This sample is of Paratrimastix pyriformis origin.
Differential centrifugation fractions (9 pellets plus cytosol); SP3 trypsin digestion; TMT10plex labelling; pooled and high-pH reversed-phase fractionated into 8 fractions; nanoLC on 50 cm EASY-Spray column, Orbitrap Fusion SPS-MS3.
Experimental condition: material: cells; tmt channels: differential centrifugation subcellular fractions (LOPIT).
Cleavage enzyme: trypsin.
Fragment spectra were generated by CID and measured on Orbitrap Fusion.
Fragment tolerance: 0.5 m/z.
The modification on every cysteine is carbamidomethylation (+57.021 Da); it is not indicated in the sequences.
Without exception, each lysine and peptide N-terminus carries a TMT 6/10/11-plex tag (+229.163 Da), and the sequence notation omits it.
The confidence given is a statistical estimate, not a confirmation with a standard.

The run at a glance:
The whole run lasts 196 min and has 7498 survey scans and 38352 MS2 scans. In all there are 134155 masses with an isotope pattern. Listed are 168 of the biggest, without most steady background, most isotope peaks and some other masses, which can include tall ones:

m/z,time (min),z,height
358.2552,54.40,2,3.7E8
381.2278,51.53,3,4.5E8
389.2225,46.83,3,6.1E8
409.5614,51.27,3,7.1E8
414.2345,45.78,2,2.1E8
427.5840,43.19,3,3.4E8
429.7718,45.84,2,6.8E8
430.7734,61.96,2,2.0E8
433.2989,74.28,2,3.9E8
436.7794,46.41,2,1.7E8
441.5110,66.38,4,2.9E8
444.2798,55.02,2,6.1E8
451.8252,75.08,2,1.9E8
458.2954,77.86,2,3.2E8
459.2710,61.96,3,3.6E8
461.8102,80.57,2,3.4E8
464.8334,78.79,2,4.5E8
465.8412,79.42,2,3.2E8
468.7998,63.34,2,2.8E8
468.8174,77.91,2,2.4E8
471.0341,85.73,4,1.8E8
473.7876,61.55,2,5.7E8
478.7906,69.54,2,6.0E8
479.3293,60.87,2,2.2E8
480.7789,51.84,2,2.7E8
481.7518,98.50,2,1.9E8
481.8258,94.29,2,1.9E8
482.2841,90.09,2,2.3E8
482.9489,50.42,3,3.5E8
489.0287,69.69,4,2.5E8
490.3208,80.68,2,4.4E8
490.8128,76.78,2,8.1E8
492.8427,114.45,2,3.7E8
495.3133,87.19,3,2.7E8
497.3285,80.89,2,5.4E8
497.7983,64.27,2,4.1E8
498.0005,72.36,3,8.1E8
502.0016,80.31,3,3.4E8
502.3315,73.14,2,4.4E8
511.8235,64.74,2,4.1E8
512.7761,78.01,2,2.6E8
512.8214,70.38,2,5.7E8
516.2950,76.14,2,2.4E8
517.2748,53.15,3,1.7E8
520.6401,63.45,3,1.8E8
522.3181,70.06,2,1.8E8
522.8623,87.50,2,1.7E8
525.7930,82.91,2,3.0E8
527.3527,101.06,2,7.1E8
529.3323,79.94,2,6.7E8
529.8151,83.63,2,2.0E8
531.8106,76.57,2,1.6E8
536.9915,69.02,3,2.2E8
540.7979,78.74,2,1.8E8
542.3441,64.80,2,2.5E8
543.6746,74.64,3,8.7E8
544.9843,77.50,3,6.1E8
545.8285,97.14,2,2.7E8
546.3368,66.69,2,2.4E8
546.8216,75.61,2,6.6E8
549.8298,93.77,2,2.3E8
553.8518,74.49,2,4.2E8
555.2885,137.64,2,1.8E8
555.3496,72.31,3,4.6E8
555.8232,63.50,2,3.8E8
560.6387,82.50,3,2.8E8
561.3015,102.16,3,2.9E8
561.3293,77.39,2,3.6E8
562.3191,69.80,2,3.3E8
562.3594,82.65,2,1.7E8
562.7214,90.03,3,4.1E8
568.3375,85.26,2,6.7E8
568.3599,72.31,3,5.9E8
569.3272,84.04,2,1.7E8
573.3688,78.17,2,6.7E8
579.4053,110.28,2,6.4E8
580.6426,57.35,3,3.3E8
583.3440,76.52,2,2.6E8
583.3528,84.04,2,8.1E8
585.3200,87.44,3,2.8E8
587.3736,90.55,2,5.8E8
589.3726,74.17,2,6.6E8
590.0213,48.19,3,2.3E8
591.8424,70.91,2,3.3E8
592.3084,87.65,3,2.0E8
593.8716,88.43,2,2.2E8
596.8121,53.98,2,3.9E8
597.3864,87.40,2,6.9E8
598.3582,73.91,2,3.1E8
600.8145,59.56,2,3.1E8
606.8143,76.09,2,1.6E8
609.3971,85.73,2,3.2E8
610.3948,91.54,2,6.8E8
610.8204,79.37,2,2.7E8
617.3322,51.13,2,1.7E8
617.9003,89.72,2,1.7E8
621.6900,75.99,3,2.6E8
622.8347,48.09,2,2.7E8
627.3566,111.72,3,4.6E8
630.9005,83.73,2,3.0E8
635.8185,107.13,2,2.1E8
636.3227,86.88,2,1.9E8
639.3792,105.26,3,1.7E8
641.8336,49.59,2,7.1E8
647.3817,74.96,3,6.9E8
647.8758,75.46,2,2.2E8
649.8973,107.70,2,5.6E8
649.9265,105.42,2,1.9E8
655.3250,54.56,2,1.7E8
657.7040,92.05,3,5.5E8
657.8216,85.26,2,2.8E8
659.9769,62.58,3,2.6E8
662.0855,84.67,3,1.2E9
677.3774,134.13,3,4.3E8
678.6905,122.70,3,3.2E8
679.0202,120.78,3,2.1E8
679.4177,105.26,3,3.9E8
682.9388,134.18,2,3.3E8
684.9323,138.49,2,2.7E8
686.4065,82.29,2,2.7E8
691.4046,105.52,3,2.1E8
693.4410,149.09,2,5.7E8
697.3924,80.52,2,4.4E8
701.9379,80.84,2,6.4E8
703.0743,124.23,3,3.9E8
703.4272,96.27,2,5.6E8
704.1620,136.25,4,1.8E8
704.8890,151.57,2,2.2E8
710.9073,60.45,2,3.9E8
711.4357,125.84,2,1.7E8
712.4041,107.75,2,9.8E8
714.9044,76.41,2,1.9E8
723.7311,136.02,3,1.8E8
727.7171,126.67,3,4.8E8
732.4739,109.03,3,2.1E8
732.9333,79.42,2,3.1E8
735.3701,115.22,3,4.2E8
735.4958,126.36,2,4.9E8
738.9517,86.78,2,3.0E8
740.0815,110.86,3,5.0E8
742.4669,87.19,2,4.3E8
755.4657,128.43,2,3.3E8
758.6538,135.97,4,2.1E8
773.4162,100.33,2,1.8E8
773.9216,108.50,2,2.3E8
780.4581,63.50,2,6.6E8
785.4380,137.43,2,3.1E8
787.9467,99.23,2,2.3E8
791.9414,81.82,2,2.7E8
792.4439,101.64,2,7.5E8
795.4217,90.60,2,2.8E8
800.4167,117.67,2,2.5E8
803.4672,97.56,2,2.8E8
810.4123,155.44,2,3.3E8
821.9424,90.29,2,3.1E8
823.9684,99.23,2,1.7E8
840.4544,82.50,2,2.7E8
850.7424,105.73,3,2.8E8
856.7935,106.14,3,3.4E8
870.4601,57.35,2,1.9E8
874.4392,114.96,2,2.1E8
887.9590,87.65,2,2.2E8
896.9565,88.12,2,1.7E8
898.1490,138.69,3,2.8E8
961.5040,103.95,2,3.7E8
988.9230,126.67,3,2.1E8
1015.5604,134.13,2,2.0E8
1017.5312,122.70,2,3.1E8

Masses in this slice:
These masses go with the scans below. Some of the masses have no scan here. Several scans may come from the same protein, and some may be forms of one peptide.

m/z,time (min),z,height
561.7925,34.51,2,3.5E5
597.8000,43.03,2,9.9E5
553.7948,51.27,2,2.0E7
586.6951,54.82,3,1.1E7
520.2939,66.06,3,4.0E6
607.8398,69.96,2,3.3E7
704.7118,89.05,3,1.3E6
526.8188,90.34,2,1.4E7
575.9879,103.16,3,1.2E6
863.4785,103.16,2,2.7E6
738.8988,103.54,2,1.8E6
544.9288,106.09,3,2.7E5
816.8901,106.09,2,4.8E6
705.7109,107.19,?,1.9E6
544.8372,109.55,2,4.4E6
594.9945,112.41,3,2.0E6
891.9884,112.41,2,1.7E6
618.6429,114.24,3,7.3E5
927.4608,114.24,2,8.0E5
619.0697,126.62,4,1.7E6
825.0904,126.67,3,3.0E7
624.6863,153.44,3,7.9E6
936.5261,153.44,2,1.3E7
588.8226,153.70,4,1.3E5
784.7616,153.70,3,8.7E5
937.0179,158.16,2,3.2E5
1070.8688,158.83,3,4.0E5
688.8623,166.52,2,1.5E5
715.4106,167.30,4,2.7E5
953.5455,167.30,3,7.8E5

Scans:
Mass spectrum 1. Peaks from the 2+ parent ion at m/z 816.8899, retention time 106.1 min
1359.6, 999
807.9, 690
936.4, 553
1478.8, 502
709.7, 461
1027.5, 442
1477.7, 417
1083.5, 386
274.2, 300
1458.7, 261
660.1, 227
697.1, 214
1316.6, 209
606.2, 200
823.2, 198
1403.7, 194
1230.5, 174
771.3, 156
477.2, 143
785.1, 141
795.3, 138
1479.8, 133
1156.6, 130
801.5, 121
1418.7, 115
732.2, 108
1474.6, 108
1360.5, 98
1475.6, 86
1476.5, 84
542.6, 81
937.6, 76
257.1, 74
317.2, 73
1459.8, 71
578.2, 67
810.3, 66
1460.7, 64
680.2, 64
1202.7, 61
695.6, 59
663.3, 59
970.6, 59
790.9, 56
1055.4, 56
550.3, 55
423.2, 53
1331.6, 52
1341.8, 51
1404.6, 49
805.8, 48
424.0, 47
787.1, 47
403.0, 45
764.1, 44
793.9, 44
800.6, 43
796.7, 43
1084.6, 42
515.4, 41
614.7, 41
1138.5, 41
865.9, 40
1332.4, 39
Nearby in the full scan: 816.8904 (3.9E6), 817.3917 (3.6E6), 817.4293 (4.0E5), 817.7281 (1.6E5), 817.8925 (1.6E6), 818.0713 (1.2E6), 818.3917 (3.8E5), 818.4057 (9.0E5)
Peaks accounted for: 274.2 (y2), 550.3 (y4), 810.3 (y6), 970.6 (y7), 1027.5 (y8), 1156.6 (y9), 1316.6 (y10), 317.2 (b1), 477.2 (b2), 606.2 (b3), 663.3 (b4), 823.2 (b5), 936.4 (b6), 1083.5 (b7), 1230.5 (b8), 1359.6 (b9), 1458.7 (b10), 257.1 (y2-NH3), 1138.5 (y9-H2O), 578.2 (a3), 1055.4 (a7), 1331.6 (a9), 807.9 (precursor-H2O²⁺), 1084.6 (b7 13C), 1360.5 (b9 13C), 1459.8 (b10 13C)
ID: SCEGCIFFEVR, probability 99%
From: Ribosome biogenesis protein BRX1 (PAPYR_2940, A0ABQ8USL6)

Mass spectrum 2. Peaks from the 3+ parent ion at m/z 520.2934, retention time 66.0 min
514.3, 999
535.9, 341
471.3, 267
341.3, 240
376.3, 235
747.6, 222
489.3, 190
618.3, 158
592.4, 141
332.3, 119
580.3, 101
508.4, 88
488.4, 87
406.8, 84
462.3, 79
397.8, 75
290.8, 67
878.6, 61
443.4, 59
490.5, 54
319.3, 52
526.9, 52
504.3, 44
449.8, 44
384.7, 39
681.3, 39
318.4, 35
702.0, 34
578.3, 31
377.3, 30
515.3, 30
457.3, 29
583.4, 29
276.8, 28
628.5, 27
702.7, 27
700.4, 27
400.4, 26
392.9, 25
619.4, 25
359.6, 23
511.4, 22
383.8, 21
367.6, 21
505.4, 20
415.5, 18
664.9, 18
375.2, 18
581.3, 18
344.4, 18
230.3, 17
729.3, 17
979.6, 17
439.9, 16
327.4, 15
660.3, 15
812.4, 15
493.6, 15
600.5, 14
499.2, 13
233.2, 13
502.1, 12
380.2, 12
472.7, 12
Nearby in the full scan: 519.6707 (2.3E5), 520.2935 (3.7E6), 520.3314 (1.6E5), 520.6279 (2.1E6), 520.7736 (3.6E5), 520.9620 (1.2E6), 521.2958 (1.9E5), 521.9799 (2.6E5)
Peaks accounted for: 376.3 (y1), 489.3 (y2), 618.3 (y3), 747.6 (y4), 878.6 (y5), 443.4 (b2), 580.3 (b3), 290.8 (b3²⁺), 681.3 (b4), 341.3 (b4²⁺), 406.8 (b5²⁺), 535.9 (b7²⁺), 592.4 (b8²⁺), 332.3 (b4-H2O²⁺), 471.3 (b6²⁺ or y2-H2O), 514.3 (precursor-H2O³⁺), 377.3 (y1 13C), 581.3 (b3 13C), 619.4 (y3 13C)
ID: NVHTMEELK, probability 99%
From: Ribosome biogenesis protein BRX1 (PAPYR_2940, A0ABQ8USL6)

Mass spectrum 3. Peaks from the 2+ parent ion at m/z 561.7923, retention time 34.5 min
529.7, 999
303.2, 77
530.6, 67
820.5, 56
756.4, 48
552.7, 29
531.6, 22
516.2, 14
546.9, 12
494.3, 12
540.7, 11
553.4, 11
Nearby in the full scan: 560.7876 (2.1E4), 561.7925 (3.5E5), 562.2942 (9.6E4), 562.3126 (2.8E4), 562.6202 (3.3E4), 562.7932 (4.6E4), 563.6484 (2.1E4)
Peaks accounted for: 303.2 (y2), 820.5 (b5), 552.7 (precursor-H2O²⁺)
ID: M(+15.99)NISEQR, probability 60%
From: Ubiquitin-activating enzyme E1 1 (PAPYR_214, A0ABQ8UWM5), if the peptide is right

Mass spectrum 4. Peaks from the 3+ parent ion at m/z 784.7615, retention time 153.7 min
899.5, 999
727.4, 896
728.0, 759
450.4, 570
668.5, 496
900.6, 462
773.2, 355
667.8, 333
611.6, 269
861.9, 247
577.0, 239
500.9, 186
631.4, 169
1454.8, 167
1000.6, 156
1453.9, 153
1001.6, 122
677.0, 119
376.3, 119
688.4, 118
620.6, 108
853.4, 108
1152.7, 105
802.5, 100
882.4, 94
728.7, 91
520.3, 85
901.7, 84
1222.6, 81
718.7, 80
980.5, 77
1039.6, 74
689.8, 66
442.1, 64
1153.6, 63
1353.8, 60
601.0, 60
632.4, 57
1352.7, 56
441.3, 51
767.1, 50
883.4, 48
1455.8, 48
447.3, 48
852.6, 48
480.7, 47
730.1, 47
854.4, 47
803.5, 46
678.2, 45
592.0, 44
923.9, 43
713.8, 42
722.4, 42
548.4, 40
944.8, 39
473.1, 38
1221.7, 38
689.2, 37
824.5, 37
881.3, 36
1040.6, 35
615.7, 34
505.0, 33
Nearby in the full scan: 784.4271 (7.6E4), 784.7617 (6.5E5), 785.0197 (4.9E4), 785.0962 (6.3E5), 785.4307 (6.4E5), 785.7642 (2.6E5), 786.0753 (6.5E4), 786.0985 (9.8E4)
Peaks accounted for: 376.3 (y1), 447.3 (y2), 631.4 (y4), 688.4 (y5), 802.5 (y6), 899.5 (y7), 450.4 (y7²⁺), 1000.6 (y8), 500.9 (y8²⁺), 601.0 (y10²⁺), 722.4 (b4), 853.4 (b5), 1039.6 (b6), 520.3 (b6²⁺), 1152.7 (b7), 577.0 (b7²⁺), 620.6 (b8²⁺), 1352.7 (b9), 677.0 (b9²⁺), 1453.9 (b10), 727.4 (b10²⁺), 861.9 (b13²⁺), 548.4 (y9-H2O²⁺), 592.0 (y10-H2O²⁺), 1221.7 (b8-H2O), 611.6 (b8-H2O²⁺), 667.8 (b9-H2O²⁺), 718.7 (b10-H2O²⁺), 767.1 (b11-H2O²⁺), 852.6 (b13-H2O²⁺), 632.4 (y4 13C), 689.2 (y5 13C), 803.5 (y6 13C), 854.4 (b5 13C), 900.6 (y7 13C), 1001.6 (y8 13C), 1040.6 (b6 13C), 1153.6 (b7 13C), 1353.8 (b9 13C), 1454.8 (b10 13C)
ID: TDLYMWLSLTPNGPSAK, probability 99%
From: Ribosome biogenesis protein BRX1 (PAPYR_2940, A0ABQ8USL6)

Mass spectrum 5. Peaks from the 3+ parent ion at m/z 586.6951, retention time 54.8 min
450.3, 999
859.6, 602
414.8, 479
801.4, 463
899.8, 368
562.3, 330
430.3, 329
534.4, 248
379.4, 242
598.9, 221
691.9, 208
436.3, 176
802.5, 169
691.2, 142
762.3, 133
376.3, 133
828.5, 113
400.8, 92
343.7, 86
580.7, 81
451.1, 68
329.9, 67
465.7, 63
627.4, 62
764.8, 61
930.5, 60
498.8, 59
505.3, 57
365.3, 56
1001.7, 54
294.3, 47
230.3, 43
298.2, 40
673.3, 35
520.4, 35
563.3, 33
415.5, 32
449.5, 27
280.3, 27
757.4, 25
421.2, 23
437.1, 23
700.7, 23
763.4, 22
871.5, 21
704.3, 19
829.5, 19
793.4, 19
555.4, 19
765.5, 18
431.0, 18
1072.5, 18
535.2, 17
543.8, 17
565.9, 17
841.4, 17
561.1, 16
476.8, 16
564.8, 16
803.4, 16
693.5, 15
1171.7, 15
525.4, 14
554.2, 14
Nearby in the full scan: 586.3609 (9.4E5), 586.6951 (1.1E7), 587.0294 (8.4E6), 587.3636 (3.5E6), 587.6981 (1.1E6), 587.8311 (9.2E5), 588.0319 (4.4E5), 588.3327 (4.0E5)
Peaks accounted for: 376.3 (y1), 505.3 (y2), 562.3 (y3), 762.3 (y5), 430.3 (y6²⁺), 930.5 (y7), 465.7 (y7²⁺), 1072.5 (y9), 294.3 (b1²⁺), 343.7 (b2²⁺), 757.4 (b3), 379.4 (b3²⁺), 828.5 (b4), 414.8 (b4²⁺), 450.3 (b5²⁺), 498.8 (b6²⁺), 534.4 (b7²⁺), 598.9 (b8²⁺), 627.4 (b9²⁺), 691.9 (b10²⁺), 673.3 (y4-H2O), 421.2 (y6-H2O²⁺), 580.7 (precursor-H2O³⁺), 563.3 (y3 13C), 763.4 (y5 13C), 829.5 (b4 13C)
ID: KVAAAPAEGEK, probability 99%
From: Ubiquitin-activating enzyme E1 1 (PAPYR_214, A0ABQ8UWM5)

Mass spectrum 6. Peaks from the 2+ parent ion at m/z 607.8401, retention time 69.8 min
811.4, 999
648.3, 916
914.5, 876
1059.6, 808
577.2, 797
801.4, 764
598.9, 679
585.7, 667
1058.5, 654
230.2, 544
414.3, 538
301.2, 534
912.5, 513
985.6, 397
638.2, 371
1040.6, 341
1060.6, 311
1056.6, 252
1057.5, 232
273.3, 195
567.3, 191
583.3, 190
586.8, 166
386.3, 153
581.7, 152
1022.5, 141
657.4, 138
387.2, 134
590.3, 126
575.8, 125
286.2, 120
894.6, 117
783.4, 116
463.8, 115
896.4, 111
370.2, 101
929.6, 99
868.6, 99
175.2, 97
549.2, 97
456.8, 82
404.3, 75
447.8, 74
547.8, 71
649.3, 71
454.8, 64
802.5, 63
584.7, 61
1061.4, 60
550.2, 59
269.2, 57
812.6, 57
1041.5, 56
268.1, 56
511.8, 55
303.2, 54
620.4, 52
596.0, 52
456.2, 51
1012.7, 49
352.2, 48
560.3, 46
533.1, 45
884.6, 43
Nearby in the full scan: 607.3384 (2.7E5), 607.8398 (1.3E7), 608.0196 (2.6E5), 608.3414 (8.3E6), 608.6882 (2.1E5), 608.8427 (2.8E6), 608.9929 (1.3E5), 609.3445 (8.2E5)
Peaks accounted for: 175.2 (y1), 303.2 (y2), 404.3 (y3), 567.3 (y4), 638.2 (y5), 801.4 (y6), 914.5 (y7), 301.2 (b1), 414.3 (b2), 648.3 (b4), 811.4 (b5), 912.5 (b6), 1040.6 (b7), 286.2 (y2-NH3), 896.4 (y7-H2O), 894.6 (b6-H2O), 1022.5 (b7-H2O), 273.3 (a1), 884.6 (a6), 386.3 (a2 or y3-H2O), 549.2 (a3 or y4-H2O), 783.4 (y6-H2O or a5), 598.9 (precursor-H2O²⁺), 649.3 (b4 13C), 802.5 (y6 13C), 812.6 (b5 13C), 1041.5 (b7 13C)
ID: ALYAYTQR, probability 99%
From: Ubiquitin-activating enzyme E1 1 (PAPYR_214, A0ABQ8UWM5)

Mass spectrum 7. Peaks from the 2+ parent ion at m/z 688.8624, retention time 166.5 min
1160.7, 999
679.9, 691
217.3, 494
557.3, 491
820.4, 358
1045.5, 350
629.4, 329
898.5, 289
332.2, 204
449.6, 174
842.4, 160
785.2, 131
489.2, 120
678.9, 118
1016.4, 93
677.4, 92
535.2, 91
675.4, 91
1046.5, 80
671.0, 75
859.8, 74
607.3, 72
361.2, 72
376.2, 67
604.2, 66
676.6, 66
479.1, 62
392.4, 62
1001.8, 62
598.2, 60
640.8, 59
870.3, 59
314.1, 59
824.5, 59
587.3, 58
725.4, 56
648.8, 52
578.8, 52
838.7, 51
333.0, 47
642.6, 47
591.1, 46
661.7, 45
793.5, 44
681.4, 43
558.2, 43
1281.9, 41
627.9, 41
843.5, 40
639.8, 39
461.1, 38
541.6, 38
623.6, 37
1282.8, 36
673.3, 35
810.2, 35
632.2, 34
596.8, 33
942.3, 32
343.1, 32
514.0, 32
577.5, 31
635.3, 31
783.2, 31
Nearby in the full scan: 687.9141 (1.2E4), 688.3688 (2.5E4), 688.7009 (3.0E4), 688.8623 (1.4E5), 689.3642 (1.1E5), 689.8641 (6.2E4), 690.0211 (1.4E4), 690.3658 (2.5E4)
Peaks accounted for: 217.3 (y2), 332.2 (y3), 479.1 (y4), 820.4 (y7), 1016.4 (y9), 361.2 (b1), 557.3 (b3), 785.2 (b5), 898.5 (b6), 1045.5 (b7), 1160.7 (b8), 314.1 (y3-H2O), 461.1 (y4-H2O), 679.9 (precursor-H2O²⁺), 558.2 (b3 13C), 1046.5 (b7 13C)
ID: MPVPMIFDPT, probability 99%
From: Ubiquitin-activating enzyme E1 1 (PAPYR_214, A0ABQ8UWM5)

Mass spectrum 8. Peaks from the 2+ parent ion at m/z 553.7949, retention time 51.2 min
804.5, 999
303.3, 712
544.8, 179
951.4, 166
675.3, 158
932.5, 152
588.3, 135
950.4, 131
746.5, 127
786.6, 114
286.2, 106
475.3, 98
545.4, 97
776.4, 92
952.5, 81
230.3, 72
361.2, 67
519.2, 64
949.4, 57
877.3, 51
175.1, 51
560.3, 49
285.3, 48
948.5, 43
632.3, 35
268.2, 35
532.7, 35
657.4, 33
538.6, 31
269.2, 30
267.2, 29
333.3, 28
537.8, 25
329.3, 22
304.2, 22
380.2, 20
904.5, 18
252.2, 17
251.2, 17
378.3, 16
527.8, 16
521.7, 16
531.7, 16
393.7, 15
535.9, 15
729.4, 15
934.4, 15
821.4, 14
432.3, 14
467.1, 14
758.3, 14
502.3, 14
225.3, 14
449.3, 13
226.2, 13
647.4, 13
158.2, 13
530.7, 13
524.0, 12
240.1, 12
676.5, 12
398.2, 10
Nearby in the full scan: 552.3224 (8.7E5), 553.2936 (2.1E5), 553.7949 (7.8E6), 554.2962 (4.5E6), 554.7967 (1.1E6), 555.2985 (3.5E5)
Peaks accounted for: 175.1 (y1), 303.3 (y2), 519.2 (y4), 632.3 (y5), 746.5 (y6), 361.2 (b1), 475.3 (b2), 588.3 (b3), 675.3 (b4), 804.5 (b5), 932.5 (b6), 286.2 (y2-NH3), 657.4 (b4-H2O), 786.6 (b5-H2O), 333.3 (a1), 560.3 (a3), 776.4 (a5), 544.8 (precursor-H2O²⁺)
ID: MNISEQR, probability 99%
From: Ubiquitin-activating enzyme E1 1 (PAPYR_214, A0ABQ8UWM5)

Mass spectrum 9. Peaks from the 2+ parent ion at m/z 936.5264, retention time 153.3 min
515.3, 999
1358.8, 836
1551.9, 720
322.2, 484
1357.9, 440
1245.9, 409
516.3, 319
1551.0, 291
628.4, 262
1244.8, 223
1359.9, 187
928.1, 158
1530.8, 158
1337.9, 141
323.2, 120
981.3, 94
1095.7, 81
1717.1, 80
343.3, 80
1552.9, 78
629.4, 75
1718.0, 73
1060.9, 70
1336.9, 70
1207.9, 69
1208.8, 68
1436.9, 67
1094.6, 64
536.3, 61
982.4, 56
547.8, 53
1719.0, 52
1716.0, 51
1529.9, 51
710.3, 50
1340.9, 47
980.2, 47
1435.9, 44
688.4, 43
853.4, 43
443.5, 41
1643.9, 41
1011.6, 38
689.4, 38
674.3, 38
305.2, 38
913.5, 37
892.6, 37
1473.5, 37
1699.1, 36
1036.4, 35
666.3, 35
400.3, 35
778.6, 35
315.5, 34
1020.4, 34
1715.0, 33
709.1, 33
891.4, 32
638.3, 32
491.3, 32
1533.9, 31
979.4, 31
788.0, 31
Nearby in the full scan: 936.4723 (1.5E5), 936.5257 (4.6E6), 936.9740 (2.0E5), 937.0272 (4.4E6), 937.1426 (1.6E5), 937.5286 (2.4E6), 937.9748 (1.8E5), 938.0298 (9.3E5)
Peaks accounted for: 322.2 (y2), 536.3 (y4), 778.6 (y6), 891.4 (y7), 1244.8 (y10), 1357.9 (y11), 1529.9 (y13), 343.3 (b1), 400.3 (b2), 515.3 (b3), 628.4 (b4), 853.4 (b6), 1094.6 (b8), 1207.9 (b9), 1336.9 (b10), 1435.9 (b11), 1551.0 (b12), 305.2 (y2-NH3), 1340.9 (y11-NH3), 1533.9 (b12-NH3), 315.5 (a1), 516.3 (b3 13C), 629.4 (b4 13C)
ID: LGDLPQQLLEVDFR, probability 99%
From: Ubiquitin-activating enzyme E1 1 (PAPYR_214, A0ABQ8UWM5)

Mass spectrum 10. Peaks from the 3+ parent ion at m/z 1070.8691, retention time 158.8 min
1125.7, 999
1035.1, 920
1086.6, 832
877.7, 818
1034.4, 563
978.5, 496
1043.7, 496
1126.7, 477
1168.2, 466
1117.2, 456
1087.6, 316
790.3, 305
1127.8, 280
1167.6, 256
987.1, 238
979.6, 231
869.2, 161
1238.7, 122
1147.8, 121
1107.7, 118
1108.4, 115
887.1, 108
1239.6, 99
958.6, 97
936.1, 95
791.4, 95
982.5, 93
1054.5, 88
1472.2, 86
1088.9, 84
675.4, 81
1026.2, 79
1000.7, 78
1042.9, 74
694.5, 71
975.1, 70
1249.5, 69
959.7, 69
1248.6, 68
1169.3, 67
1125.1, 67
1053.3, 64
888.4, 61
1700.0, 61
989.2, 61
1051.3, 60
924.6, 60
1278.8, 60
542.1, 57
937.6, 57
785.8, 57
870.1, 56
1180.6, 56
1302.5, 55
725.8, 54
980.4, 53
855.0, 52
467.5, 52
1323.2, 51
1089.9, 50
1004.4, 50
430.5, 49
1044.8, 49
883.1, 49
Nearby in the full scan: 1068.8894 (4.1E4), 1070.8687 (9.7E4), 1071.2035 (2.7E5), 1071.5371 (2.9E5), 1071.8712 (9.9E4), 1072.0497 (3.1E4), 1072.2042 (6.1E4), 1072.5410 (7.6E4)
Peaks accounted for: 467.5 (y4), 877.7 (y8), 978.5 (y9), 1125.7 (y10), 1238.7 (y11), 675.4 (b5), 790.3 (b6), 958.6 (b8), 1086.6 (b9), 987.1 (b17²⁺), 1043.7 (b18²⁺), 1117.2 (b19²⁺), 1167.6 (b20²⁺), 1323.2 (b23²⁺), 1472.2 (b26²⁺), 1107.7 (y10-H2O), 1034.4 (b18-H2O²⁺), 791.4 (b6 13C), 959.7 (b8 13C), 979.6 (y9 13C), 1087.6 (b9 13C), 1126.7 (y10 13C), 1239.6 (y11 13C)
ID: SLSASDPAQPDDVDDETIFTPDVVVVLH, probability 90%
From: Ubiquitin-activating enzyme E1 1 (PAPYR_214, A0ABQ8UWM5)

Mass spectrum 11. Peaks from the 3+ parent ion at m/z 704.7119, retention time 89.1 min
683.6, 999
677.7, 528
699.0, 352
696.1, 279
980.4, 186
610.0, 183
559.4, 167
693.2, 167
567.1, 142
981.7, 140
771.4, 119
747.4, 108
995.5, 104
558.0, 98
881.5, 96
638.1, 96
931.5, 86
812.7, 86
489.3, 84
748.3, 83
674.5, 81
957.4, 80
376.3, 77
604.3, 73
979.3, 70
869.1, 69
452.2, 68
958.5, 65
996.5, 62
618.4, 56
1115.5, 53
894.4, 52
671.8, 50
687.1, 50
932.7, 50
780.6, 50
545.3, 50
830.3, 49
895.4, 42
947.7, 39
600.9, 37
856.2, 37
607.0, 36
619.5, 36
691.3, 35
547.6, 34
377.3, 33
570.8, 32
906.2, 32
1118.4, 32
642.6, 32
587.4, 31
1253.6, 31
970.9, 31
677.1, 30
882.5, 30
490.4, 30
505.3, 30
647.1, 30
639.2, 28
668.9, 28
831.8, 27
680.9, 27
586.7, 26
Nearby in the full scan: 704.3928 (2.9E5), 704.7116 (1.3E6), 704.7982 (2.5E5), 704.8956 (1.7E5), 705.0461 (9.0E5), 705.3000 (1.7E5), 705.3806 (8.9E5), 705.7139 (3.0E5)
Against scan 2, the neutral mass is about 553.26 Da heavier. Shared peaks include that scan's y1, y2, y3 and y4. Shifted by that mass, divided by the ion's charge: scan 2's b5²⁺ to 683.6 (b9²⁺ here), b7²⁺ to 812.7 (b11²⁺ here).
Peaks accounted for: 376.3 (y1), 489.3 (y2), 618.4 (y3), 747.4 (y4), 894.4 (y5), 995.5 (y6), 567.1 (y7²⁺), 505.3 (b2), 604.3 (b3), 881.5 (b5), 980.4 (b6), 559.4 (b7²⁺), 610.0 (b8²⁺), 683.6 (b9²⁺), 812.7 (b11²⁺), 1115.5 (y7-NH3), 558.0 (y7-H2O²⁺), 587.4 (b3-NH3), 674.5 (b9-H2O²⁺), 699.0 (precursor-H2O³⁺), 490.4 (y2 13C), 882.5 (b5 13C), 996.5 (y6 13C)
ID: FQVYNVHTM(+15.99)EELK, probability 99%
From: Ribosome biogenesis protein BRX1 (PAPYR_2940, A0ABQ8USL6)

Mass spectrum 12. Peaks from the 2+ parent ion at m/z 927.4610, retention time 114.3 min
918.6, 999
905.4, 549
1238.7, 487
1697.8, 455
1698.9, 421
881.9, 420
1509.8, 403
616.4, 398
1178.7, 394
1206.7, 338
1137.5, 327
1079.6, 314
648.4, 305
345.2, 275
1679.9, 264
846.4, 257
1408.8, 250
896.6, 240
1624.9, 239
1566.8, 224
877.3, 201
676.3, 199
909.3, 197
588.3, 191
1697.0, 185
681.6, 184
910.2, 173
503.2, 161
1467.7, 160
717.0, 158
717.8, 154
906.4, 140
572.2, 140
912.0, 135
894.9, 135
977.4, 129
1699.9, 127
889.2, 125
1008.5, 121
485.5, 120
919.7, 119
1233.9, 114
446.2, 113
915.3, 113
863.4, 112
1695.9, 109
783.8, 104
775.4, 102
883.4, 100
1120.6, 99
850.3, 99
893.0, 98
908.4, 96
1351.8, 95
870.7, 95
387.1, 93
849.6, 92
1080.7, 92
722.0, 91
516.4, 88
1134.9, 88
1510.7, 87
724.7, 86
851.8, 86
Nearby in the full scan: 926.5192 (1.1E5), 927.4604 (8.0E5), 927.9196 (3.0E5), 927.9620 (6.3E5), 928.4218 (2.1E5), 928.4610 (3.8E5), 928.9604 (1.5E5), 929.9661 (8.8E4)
Peaks accounted for: 387.1 (y3), 516.4 (y4), 676.3 (y5), 775.4 (y6), 846.4 (y7), 977.4 (y8), 1137.5 (y9), 1238.7 (y10), 1351.8 (y11), 1408.8 (y12), 1509.8 (y13), 345.2 (b1), 446.2 (b2), 503.2 (b3), 616.4 (b4), 877.3 (b6), 1008.5 (b7), 1079.6 (b8), 1178.7 (b9), 1467.7 (b11), 1566.8 (b12), 1679.9 (b13), 1120.6 (y9-NH3), 485.5 (b3-H2O), 588.3 (a4), 849.6 (a6), 918.6 (precursor-H2O²⁺), 1080.7 (b8 13C), 1510.7 (y13 13C)
ID: DTGLTCMAVCEVIR, probability 99%
From: Parp8 protein (PAPYR_2539, A0ABQ8UPK0)

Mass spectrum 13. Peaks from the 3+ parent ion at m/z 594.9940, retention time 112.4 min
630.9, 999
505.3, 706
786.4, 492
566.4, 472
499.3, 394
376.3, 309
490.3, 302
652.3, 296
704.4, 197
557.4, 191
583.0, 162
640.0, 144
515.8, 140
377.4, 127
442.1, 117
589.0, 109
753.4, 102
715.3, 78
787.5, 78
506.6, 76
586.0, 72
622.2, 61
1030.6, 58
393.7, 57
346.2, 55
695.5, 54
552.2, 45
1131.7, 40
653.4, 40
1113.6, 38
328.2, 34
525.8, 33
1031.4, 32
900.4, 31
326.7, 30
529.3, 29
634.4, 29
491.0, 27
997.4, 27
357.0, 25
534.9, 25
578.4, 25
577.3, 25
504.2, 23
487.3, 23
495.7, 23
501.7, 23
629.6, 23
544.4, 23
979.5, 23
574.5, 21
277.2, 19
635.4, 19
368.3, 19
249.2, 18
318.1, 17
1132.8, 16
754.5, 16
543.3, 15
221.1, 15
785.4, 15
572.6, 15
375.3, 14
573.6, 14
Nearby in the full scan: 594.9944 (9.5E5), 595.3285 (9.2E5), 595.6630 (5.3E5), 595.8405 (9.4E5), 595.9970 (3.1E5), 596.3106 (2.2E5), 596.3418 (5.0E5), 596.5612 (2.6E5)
Peaks accounted for: 376.3 (y1), 505.3 (y2), 652.3 (y3), 326.7 (y3²⁺), 753.4 (y4), 900.4 (y5), 997.4 (y6), 499.3 (y6²⁺), 534.9 (y7²⁺), 529.3 (b3), 715.3 (b5), 786.4 (b6), 393.7 (b6²⁺), 442.1 (b7²⁺), 1030.6 (b8), 515.8 (b8²⁺), 1131.7 (b9), 566.4 (b9²⁺), 640.0 (b10²⁺), 487.3 (y2-H2O), 634.4 (y3-H2O), 490.3 (y6-H2O²⁺), 525.8 (y7-H2O²⁺), 1113.6 (b9-H2O), 557.4 (b9-H2O²⁺), 630.9 (b10-H2O²⁺), 695.5 (b11-H2O²⁺), 589.0 (precursor-H2O³⁺), 653.4 (y3 13C), 754.5 (y4 13C), 787.5 (b6 13C), 1031.4 (b8 13C), 1132.8 (b9 13C)
ID: EAVADAPFTFEK, probability 99%
From: Ubiquitin-activating enzyme E1 1 (PAPYR_214, A0ABQ8UWM5)

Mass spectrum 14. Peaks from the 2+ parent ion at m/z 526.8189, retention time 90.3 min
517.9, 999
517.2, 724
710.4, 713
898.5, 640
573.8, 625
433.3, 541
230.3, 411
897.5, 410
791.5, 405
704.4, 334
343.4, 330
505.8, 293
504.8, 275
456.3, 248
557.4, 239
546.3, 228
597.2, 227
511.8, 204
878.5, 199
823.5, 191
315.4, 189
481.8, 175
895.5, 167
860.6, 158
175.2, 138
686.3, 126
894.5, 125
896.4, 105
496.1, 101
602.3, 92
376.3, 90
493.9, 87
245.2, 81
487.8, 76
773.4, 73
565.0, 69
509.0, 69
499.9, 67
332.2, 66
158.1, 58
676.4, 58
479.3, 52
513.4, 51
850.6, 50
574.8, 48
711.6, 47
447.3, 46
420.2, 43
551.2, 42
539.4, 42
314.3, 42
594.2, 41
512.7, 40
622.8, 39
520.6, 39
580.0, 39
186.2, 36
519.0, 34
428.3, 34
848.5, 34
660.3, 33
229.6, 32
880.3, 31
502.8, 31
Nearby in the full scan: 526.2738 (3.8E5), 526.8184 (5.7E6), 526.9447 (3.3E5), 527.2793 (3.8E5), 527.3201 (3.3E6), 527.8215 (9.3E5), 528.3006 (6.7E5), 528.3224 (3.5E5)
Peaks accounted for: 175.2 (y1), 496.1 (y4), 597.2 (y5), 710.4 (y6), 343.4 (b1), 456.3 (b2), 557.4 (b3), 704.4 (b4), 791.5 (b5), 878.5 (b6), 158.1 (y1-NH3), 245.2 (y2-NH3), 479.3 (y4-NH3), 539.4 (b3-H2O), 686.3 (b4-H2O), 773.4 (b5-H2O), 860.6 (b6-H2O), 315.4 (a1), 428.3 (a2), 517.9 (precursor-H2O²⁺)
ID: ILTFSSR, probability 99%
From: Ribosome biogenesis protein BRX1 (PAPYR_2940, A0ABQ8USL6)

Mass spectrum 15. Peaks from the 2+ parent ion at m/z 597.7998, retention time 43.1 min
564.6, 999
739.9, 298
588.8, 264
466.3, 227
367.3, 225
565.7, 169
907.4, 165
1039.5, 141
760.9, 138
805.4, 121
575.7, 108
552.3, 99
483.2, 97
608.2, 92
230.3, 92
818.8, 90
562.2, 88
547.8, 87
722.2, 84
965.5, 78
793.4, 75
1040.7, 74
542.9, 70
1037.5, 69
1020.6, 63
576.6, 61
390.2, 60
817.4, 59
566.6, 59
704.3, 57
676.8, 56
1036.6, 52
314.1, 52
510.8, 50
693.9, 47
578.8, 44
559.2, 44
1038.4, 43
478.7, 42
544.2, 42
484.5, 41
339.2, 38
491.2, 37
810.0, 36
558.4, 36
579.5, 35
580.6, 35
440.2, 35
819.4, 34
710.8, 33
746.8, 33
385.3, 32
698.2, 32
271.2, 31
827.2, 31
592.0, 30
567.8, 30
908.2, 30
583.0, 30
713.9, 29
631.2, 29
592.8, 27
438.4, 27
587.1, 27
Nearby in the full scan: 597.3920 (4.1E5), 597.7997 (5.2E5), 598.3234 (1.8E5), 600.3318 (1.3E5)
Peaks accounted for: 805.4 (y7), 390.2 (b1), 491.2 (b2), 562.2 (b3), 722.2 (b4), 793.4 (b5), 907.4 (b6), 1020.6 (b7), 271.2 (y2-NH3), 385.3 (y3-NH3), 544.2 (b3-H2O), 588.8 (precursor-H2O²⁺), 908.2 (b6 13C)
ID: CTACANLR, probability 99%
From: Ubiquitin-activating enzyme E1 1 (PAPYR_214, A0ABQ8UWM5)

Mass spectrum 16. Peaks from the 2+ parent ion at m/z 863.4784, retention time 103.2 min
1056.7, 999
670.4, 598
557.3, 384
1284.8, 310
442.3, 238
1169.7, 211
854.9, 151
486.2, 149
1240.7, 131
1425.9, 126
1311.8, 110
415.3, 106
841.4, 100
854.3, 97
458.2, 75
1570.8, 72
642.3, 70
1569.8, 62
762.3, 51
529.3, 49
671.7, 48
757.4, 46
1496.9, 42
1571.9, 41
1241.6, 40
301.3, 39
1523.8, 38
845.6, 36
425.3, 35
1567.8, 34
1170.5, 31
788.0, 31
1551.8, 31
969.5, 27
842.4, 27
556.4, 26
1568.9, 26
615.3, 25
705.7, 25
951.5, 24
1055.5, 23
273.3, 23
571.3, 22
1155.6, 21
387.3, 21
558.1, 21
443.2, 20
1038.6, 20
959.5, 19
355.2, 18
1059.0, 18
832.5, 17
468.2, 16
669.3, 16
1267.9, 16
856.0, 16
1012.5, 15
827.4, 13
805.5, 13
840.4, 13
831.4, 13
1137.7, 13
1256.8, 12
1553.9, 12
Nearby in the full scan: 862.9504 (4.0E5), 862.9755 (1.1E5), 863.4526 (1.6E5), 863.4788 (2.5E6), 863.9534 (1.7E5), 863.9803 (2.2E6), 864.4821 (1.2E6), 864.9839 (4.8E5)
Peaks accounted for: 442.3 (y4), 571.3 (y5), 757.4 (y6), 1056.7 (y9), 1169.7 (y10), 1240.7 (y11), 1311.8 (y12), 1425.9 (y13), 301.3 (b1), 415.3 (b2), 486.2 (b3), 557.3 (b4), 670.4 (b5), 969.5 (b8), 1155.6 (b9), 1284.8 (b10), 1551.8 (b13), 425.3 (y4-NH3), 841.4 (y7-NH3), 951.5 (b8-H2O), 1137.7 (b9-H2O), 273.3 (a1), 387.3 (a2), 458.2 (a3), 529.3 (a4), 642.3 (a5), 1523.8 (a13), 854.3 (precursor-H2O²⁺), 443.2 (y4 13C), 558.1 (b4 13C), 842.4 (y7-NH3 13C), 1170.5 (y10 13C), 1241.6 (y11 13C)
ID: ANAALPTTWEPVAR, probability 99%
From: Ubiquitin-activating enzyme E1 1 (PAPYR_214, A0ABQ8UWM5)

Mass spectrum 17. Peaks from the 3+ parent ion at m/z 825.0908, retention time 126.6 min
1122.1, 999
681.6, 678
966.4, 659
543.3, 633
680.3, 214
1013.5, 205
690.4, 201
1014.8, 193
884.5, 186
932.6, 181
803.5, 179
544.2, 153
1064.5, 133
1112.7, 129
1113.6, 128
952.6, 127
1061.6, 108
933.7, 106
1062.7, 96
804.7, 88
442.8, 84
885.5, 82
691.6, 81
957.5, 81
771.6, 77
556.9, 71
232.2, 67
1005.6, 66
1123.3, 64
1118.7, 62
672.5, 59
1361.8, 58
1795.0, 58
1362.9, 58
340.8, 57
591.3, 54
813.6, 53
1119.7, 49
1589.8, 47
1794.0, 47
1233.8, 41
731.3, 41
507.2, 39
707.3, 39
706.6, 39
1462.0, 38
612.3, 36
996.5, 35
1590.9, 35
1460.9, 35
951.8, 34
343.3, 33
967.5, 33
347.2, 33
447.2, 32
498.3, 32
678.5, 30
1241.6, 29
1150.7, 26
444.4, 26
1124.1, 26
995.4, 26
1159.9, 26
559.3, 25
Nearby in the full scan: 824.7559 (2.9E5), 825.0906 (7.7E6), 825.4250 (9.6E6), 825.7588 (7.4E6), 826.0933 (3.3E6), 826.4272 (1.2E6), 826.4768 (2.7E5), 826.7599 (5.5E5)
Peaks accounted for: 232.2 (y2), 347.2 (y3), 543.3 (y5), 680.3 (y6), 340.8 (y6²⁺), 884.5 (y8), 442.8 (y8²⁺), 1013.5 (y9), 507.2 (y9²⁺), 556.9 (y10²⁺), 1241.6 (y11), 678.5 (y12²⁺), 707.3 (y13²⁺), 771.6 (y14²⁺), 343.3 (b1), 444.4 (b2), 591.3 (b3), 690.4 (b4), 803.5 (b5), 932.6 (b6), 1061.6 (b7), 1118.7 (b8), 1361.8 (b10), 681.6 (b10²⁺), 1460.9 (b11), 1589.8 (b12), 1794.0 (b14), 966.4 (b15²⁺), 1064.5 (b17²⁺), 995.4 (y9-H2O), 996.5 (y9-NH3), 612.3 (y11-H2O²⁺), 1005.6 (b16-H2O²⁺), 1112.7 (b18-H2O²⁺ or y10), 544.2 (y5 13C), 691.6 (b4 13C), 804.7 (b5 13C), 885.5 (y8 13C), 933.7 (b6 13C), 1119.7 (b8 13C), 1362.9 (b10 13C), 1462.0 (b11 13C), 1590.9 (b12 13C), 1795.0 (b14 13C)
ID: ITFVLEEGNEVEGFHPVDGR, probability 99%
From: Ubiquitin-activating enzyme E1 1 (PAPYR_214, A0ABQ8UWM5)

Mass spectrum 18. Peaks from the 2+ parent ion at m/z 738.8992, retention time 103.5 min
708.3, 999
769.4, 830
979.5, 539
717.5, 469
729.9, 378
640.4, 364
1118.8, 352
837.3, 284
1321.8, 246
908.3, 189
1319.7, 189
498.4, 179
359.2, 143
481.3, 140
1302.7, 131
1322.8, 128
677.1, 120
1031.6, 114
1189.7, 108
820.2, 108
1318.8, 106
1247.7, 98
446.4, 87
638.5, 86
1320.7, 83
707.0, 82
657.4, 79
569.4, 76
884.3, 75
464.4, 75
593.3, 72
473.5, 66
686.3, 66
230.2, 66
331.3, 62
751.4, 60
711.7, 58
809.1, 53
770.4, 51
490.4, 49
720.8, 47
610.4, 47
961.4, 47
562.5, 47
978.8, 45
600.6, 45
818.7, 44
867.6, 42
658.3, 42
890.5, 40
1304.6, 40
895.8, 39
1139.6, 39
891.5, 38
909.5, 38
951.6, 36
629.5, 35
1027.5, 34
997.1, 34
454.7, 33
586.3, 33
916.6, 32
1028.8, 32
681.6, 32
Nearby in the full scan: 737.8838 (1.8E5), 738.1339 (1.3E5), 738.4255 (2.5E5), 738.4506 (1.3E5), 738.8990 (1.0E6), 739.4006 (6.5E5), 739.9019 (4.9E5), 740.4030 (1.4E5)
Peaks accounted for: 498.4 (y4), 569.4 (y5), 640.4 (y6), 769.4 (y7), 1031.6 (y9), 1118.8 (y10), 359.2 (b1), 446.4 (b2), 593.3 (b3), 708.3 (b4), 837.3 (b5), 908.3 (b6), 979.5 (b7), 1189.7 (b9), 1302.7 (b10), 481.3 (y4-NH3), 751.4 (y7-H2O), 867.6 (y8-NH3), 890.5 (b6-H2O), 961.4 (b7-H2O), 331.3 (a1), 729.9 (precursor-H2O²⁺), 770.4 (y7 13C), 909.5 (b6 13C)
ID: ESFDEAAPLLR, probability 99%
From: Ubiquitin-activating enzyme E1 1 (PAPYR_214, A0ABQ8UWM5)

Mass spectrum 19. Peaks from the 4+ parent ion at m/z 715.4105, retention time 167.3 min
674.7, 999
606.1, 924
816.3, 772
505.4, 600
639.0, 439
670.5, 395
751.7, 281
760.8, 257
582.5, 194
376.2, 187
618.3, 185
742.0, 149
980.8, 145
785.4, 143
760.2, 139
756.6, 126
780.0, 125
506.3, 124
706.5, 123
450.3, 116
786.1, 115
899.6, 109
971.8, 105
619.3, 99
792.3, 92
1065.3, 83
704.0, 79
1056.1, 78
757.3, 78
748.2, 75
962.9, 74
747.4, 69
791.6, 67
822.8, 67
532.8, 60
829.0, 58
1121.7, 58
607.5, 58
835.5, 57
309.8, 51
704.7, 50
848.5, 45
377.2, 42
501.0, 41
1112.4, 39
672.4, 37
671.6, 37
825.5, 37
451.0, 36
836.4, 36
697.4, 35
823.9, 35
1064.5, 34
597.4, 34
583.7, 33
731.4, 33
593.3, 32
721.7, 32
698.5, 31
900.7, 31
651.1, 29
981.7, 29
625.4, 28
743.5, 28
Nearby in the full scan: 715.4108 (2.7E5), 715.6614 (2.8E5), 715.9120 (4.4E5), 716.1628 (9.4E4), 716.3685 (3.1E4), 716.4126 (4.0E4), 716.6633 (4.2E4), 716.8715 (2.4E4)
Peaks accounted for: 376.2 (y1), 505.4 (y2), 618.3 (y3), 731.4 (y4), 899.6 (y6), 450.3 (y6²⁺), 606.1 (y9²⁺), 670.5 (y10²⁺), 756.6 (y12²⁺), 792.3 (y13²⁺), 848.5 (y14²⁺), 582.5 (b8²⁺), 639.0 (b9²⁺), 674.7 (b10²⁺), 760.8 (b12²⁺), 980.8 (b16²⁺), 785.4 (y5-NH3), 751.7 (b12-H2O²⁺), 816.3 (b13-H2O²⁺), 971.8 (b16-H2O²⁺), 377.2 (y1 13C), 506.3 (y2 13C), 619.3 (y3 13C), 900.7 (y6 13C)
ID: ELNSYVEVLAATEPLTPALIEK, probability 99%
From: Ubiquitin-activating enzyme E1 1 (PAPYR_214, A0ABQ8UWM5)

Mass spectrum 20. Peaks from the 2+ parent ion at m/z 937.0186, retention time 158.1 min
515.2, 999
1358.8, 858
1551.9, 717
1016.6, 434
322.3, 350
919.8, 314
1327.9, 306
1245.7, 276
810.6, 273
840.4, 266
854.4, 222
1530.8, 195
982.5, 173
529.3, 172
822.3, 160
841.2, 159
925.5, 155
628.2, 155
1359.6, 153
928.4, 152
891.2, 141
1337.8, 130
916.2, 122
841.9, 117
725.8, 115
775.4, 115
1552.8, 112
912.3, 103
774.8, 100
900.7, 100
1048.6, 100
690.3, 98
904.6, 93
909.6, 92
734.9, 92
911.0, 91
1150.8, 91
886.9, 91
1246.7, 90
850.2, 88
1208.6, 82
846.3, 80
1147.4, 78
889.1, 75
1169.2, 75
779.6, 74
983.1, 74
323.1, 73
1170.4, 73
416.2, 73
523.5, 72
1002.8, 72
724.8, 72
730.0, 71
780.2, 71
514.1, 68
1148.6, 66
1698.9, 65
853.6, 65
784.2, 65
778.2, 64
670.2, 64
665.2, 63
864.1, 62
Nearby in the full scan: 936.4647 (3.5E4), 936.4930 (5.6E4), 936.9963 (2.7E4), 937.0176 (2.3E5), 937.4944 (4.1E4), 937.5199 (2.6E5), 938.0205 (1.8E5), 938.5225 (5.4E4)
Against scan 9, this peptide measures about 0.98 Da heavier. The peaks in common include scan 9's b3, b4 and y2.
Peaks accounted for: 322.3 (y2), 665.2 (y5), 1245.7 (y10), 1358.8 (y11), 1530.8 (y13), 515.2 (b3), 628.2 (b4), 854.4 (b6), 982.5 (b7), 1208.6 (b9), 1337.8 (b10), 1551.9 (b12), 1698.9 (b13), 928.4 (precursor-H2O²⁺), 1246.7 (y10 13C), 1359.6 (y11 13C), 1552.8 (b12 13C)
ID: LGDLPQ(+0.98)QLLEVDFR, probability 60%; LGDLPQQ(+0.98)LLEVDFR, probability 40%
The site of the modification is ambiguous.
From: Ubiquitin-activating enzyme E1 1 (PAPYR_214, A0ABQ8UWM5)

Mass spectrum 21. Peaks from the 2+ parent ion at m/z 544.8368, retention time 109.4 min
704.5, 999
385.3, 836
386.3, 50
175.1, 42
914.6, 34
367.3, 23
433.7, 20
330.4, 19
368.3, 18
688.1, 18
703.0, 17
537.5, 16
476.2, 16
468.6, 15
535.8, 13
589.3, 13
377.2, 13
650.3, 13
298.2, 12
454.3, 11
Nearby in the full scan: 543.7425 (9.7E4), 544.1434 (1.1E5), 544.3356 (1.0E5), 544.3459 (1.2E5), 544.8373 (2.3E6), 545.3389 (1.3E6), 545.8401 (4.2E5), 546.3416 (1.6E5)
Peaks accounted for: 175.1 (y1), 385.3 (y3), 377.2 (b1), 589.3 (b3), 704.5 (b4), 914.6 (b6), 367.3 (y3-H2O), 386.3 (y3 13C)
ID: FVLDPIR, probability 99%
From: Ribosome biogenesis protein BRX1 (PAPYR_2940, A0ABQ8USL6)

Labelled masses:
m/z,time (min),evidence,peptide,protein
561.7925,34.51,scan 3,M(+15.99)NISEQR (uncertain),"Ubiquitin-activating enzyme E1 1 (A0ABQ8UWM5), if the peptide is right"
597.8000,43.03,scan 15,CTACANLR,Ubiquitin-activating enzyme E1 1 (A0ABQ8UWM5)
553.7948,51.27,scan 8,MNISEQR,Ubiquitin-activating enzyme E1 1 (A0ABQ8UWM5)
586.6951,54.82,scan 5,KVAAAPAEGEK,Ubiquitin-activating enzyme E1 1 (A0ABQ8UWM5)
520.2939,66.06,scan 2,NVHTMEELK,Ribosome biogenesis protein BRX1 (A0ABQ8USL6)
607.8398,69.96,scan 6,ALYAYTQR,Ubiquitin-activating enzyme E1 1 (A0ABQ8UWM5)
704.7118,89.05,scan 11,FQVYNVHTM(+15.99)EELK,Ribosome biogenesis protein BRX1 (A0ABQ8USL6)
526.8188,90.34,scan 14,ILTFSSR,Ribosome biogenesis protein BRX1 (A0ABQ8USL6)
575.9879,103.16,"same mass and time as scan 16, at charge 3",ANAALPTTWEPVAR,Ubiquitin-activating enzyme E1 1 (A0ABQ8UWM5)
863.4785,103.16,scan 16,ANAALPTTWEPVAR,Ubiquitin-activating enzyme E1 1 (A0ABQ8UWM5)
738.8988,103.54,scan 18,ESFDEAAPLLR,Ubiquitin-activating enzyme E1 1 (A0ABQ8UWM5)
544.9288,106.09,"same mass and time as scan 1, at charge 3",SCEGCIFFEVR,Ribosome biogenesis protein BRX1 (A0ABQ8USL6)
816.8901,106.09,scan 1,SCEGCIFFEVR,Ribosome biogenesis protein BRX1 (A0ABQ8USL6)
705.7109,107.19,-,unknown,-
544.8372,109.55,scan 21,FVLDPIR,Ribosome biogenesis protein BRX1 (A0ABQ8USL6)
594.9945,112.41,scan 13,EAVADAPFTFEK,Ubiquitin-activating enzyme E1 1 (A0ABQ8UWM5)
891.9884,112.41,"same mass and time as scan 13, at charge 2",EAVADAPFTFEK,Ubiquitin-activating enzyme E1 1 (A0ABQ8UWM5)
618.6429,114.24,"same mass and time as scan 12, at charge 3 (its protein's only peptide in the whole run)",DTGLTCMAVCEVIR,Parp8 protein (A0ABQ8UPK0) (rests on one peptide)
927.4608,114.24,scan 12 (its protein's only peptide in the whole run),DTGLTCMAVCEVIR,Parp8 protein (A0ABQ8UPK0) (rests on one peptide)
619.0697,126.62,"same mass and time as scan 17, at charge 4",ITFVLEEGNEVEGFHPVDGR,Ubiquitin-activating enzyme E1 1 (A0ABQ8UWM5)
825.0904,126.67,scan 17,ITFVLEEGNEVEGFHPVDGR,Ubiquitin-activating enzyme E1 1 (A0ABQ8UWM5)
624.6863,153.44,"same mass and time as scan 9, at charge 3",LGDLPQQLLEVDFR,Ubiquitin-activating enzyme E1 1 (A0ABQ8UWM5)
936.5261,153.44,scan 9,LGDLPQQLLEVDFR,Ubiquitin-activating enzyme E1 1 (A0ABQ8UWM5)
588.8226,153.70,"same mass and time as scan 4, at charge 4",TDLYMWLSLTPNGPSAK,Ribosome biogenesis protein BRX1 (A0ABQ8USL6)
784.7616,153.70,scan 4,TDLYMWLSLTPNGPSAK,Ribosome biogenesis protein BRX1 (A0ABQ8USL6)
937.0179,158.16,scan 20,LGDLPQ(+0.98)QLLEVDFR (site uncertain),Ubiquitin-activating enzyme E1 1 (A0ABQ8UWM5)
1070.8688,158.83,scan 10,SLSASDPAQPDDVDDETIFTPDVVVVLH,Ubiquitin-activating enzyme E1 1 (A0ABQ8UWM5)
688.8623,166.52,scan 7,MPVPMIFDPT,Ubiquitin-activating enzyme E1 1 (A0ABQ8UWM5)
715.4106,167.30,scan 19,ELNSYVEVLAATEPLTPALIEK,Ubiquitin-activating enzyme E1 1 (A0ABQ8UWM5)
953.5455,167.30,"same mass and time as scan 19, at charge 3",ELNSYVEVLAATEPLTPALIEK,Ubiquitin-activating enzyme E1 1 (A0ABQ8UWM5)

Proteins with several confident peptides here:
- Scans 1, 2, 4, 11, 14 and 21: 6 peptides of Ribosome biogenesis protein BRX1 (PAPYR_2940, A0ABQ8USL6). These scans cover residues 9-15, 58-68, 71-100 and 198-204 of its 290 residues.
- Scans 5, 6, 7, 8, 9, 10, 13, 15, 16, 17, 18, 19 and 20: 12 peptides of Ubiquitin-activating enzyme E1 1 (PAPYR_214, A0ABQ8UWM5). These scans cover residues 104-125, 249-268, 307-320, 336-343, 374-387, 392-402, 704-710, 718-729, 773-782, 833-843, 896-903 and 1092-1119 of its 1119 residues. Scan 3 may belong here too.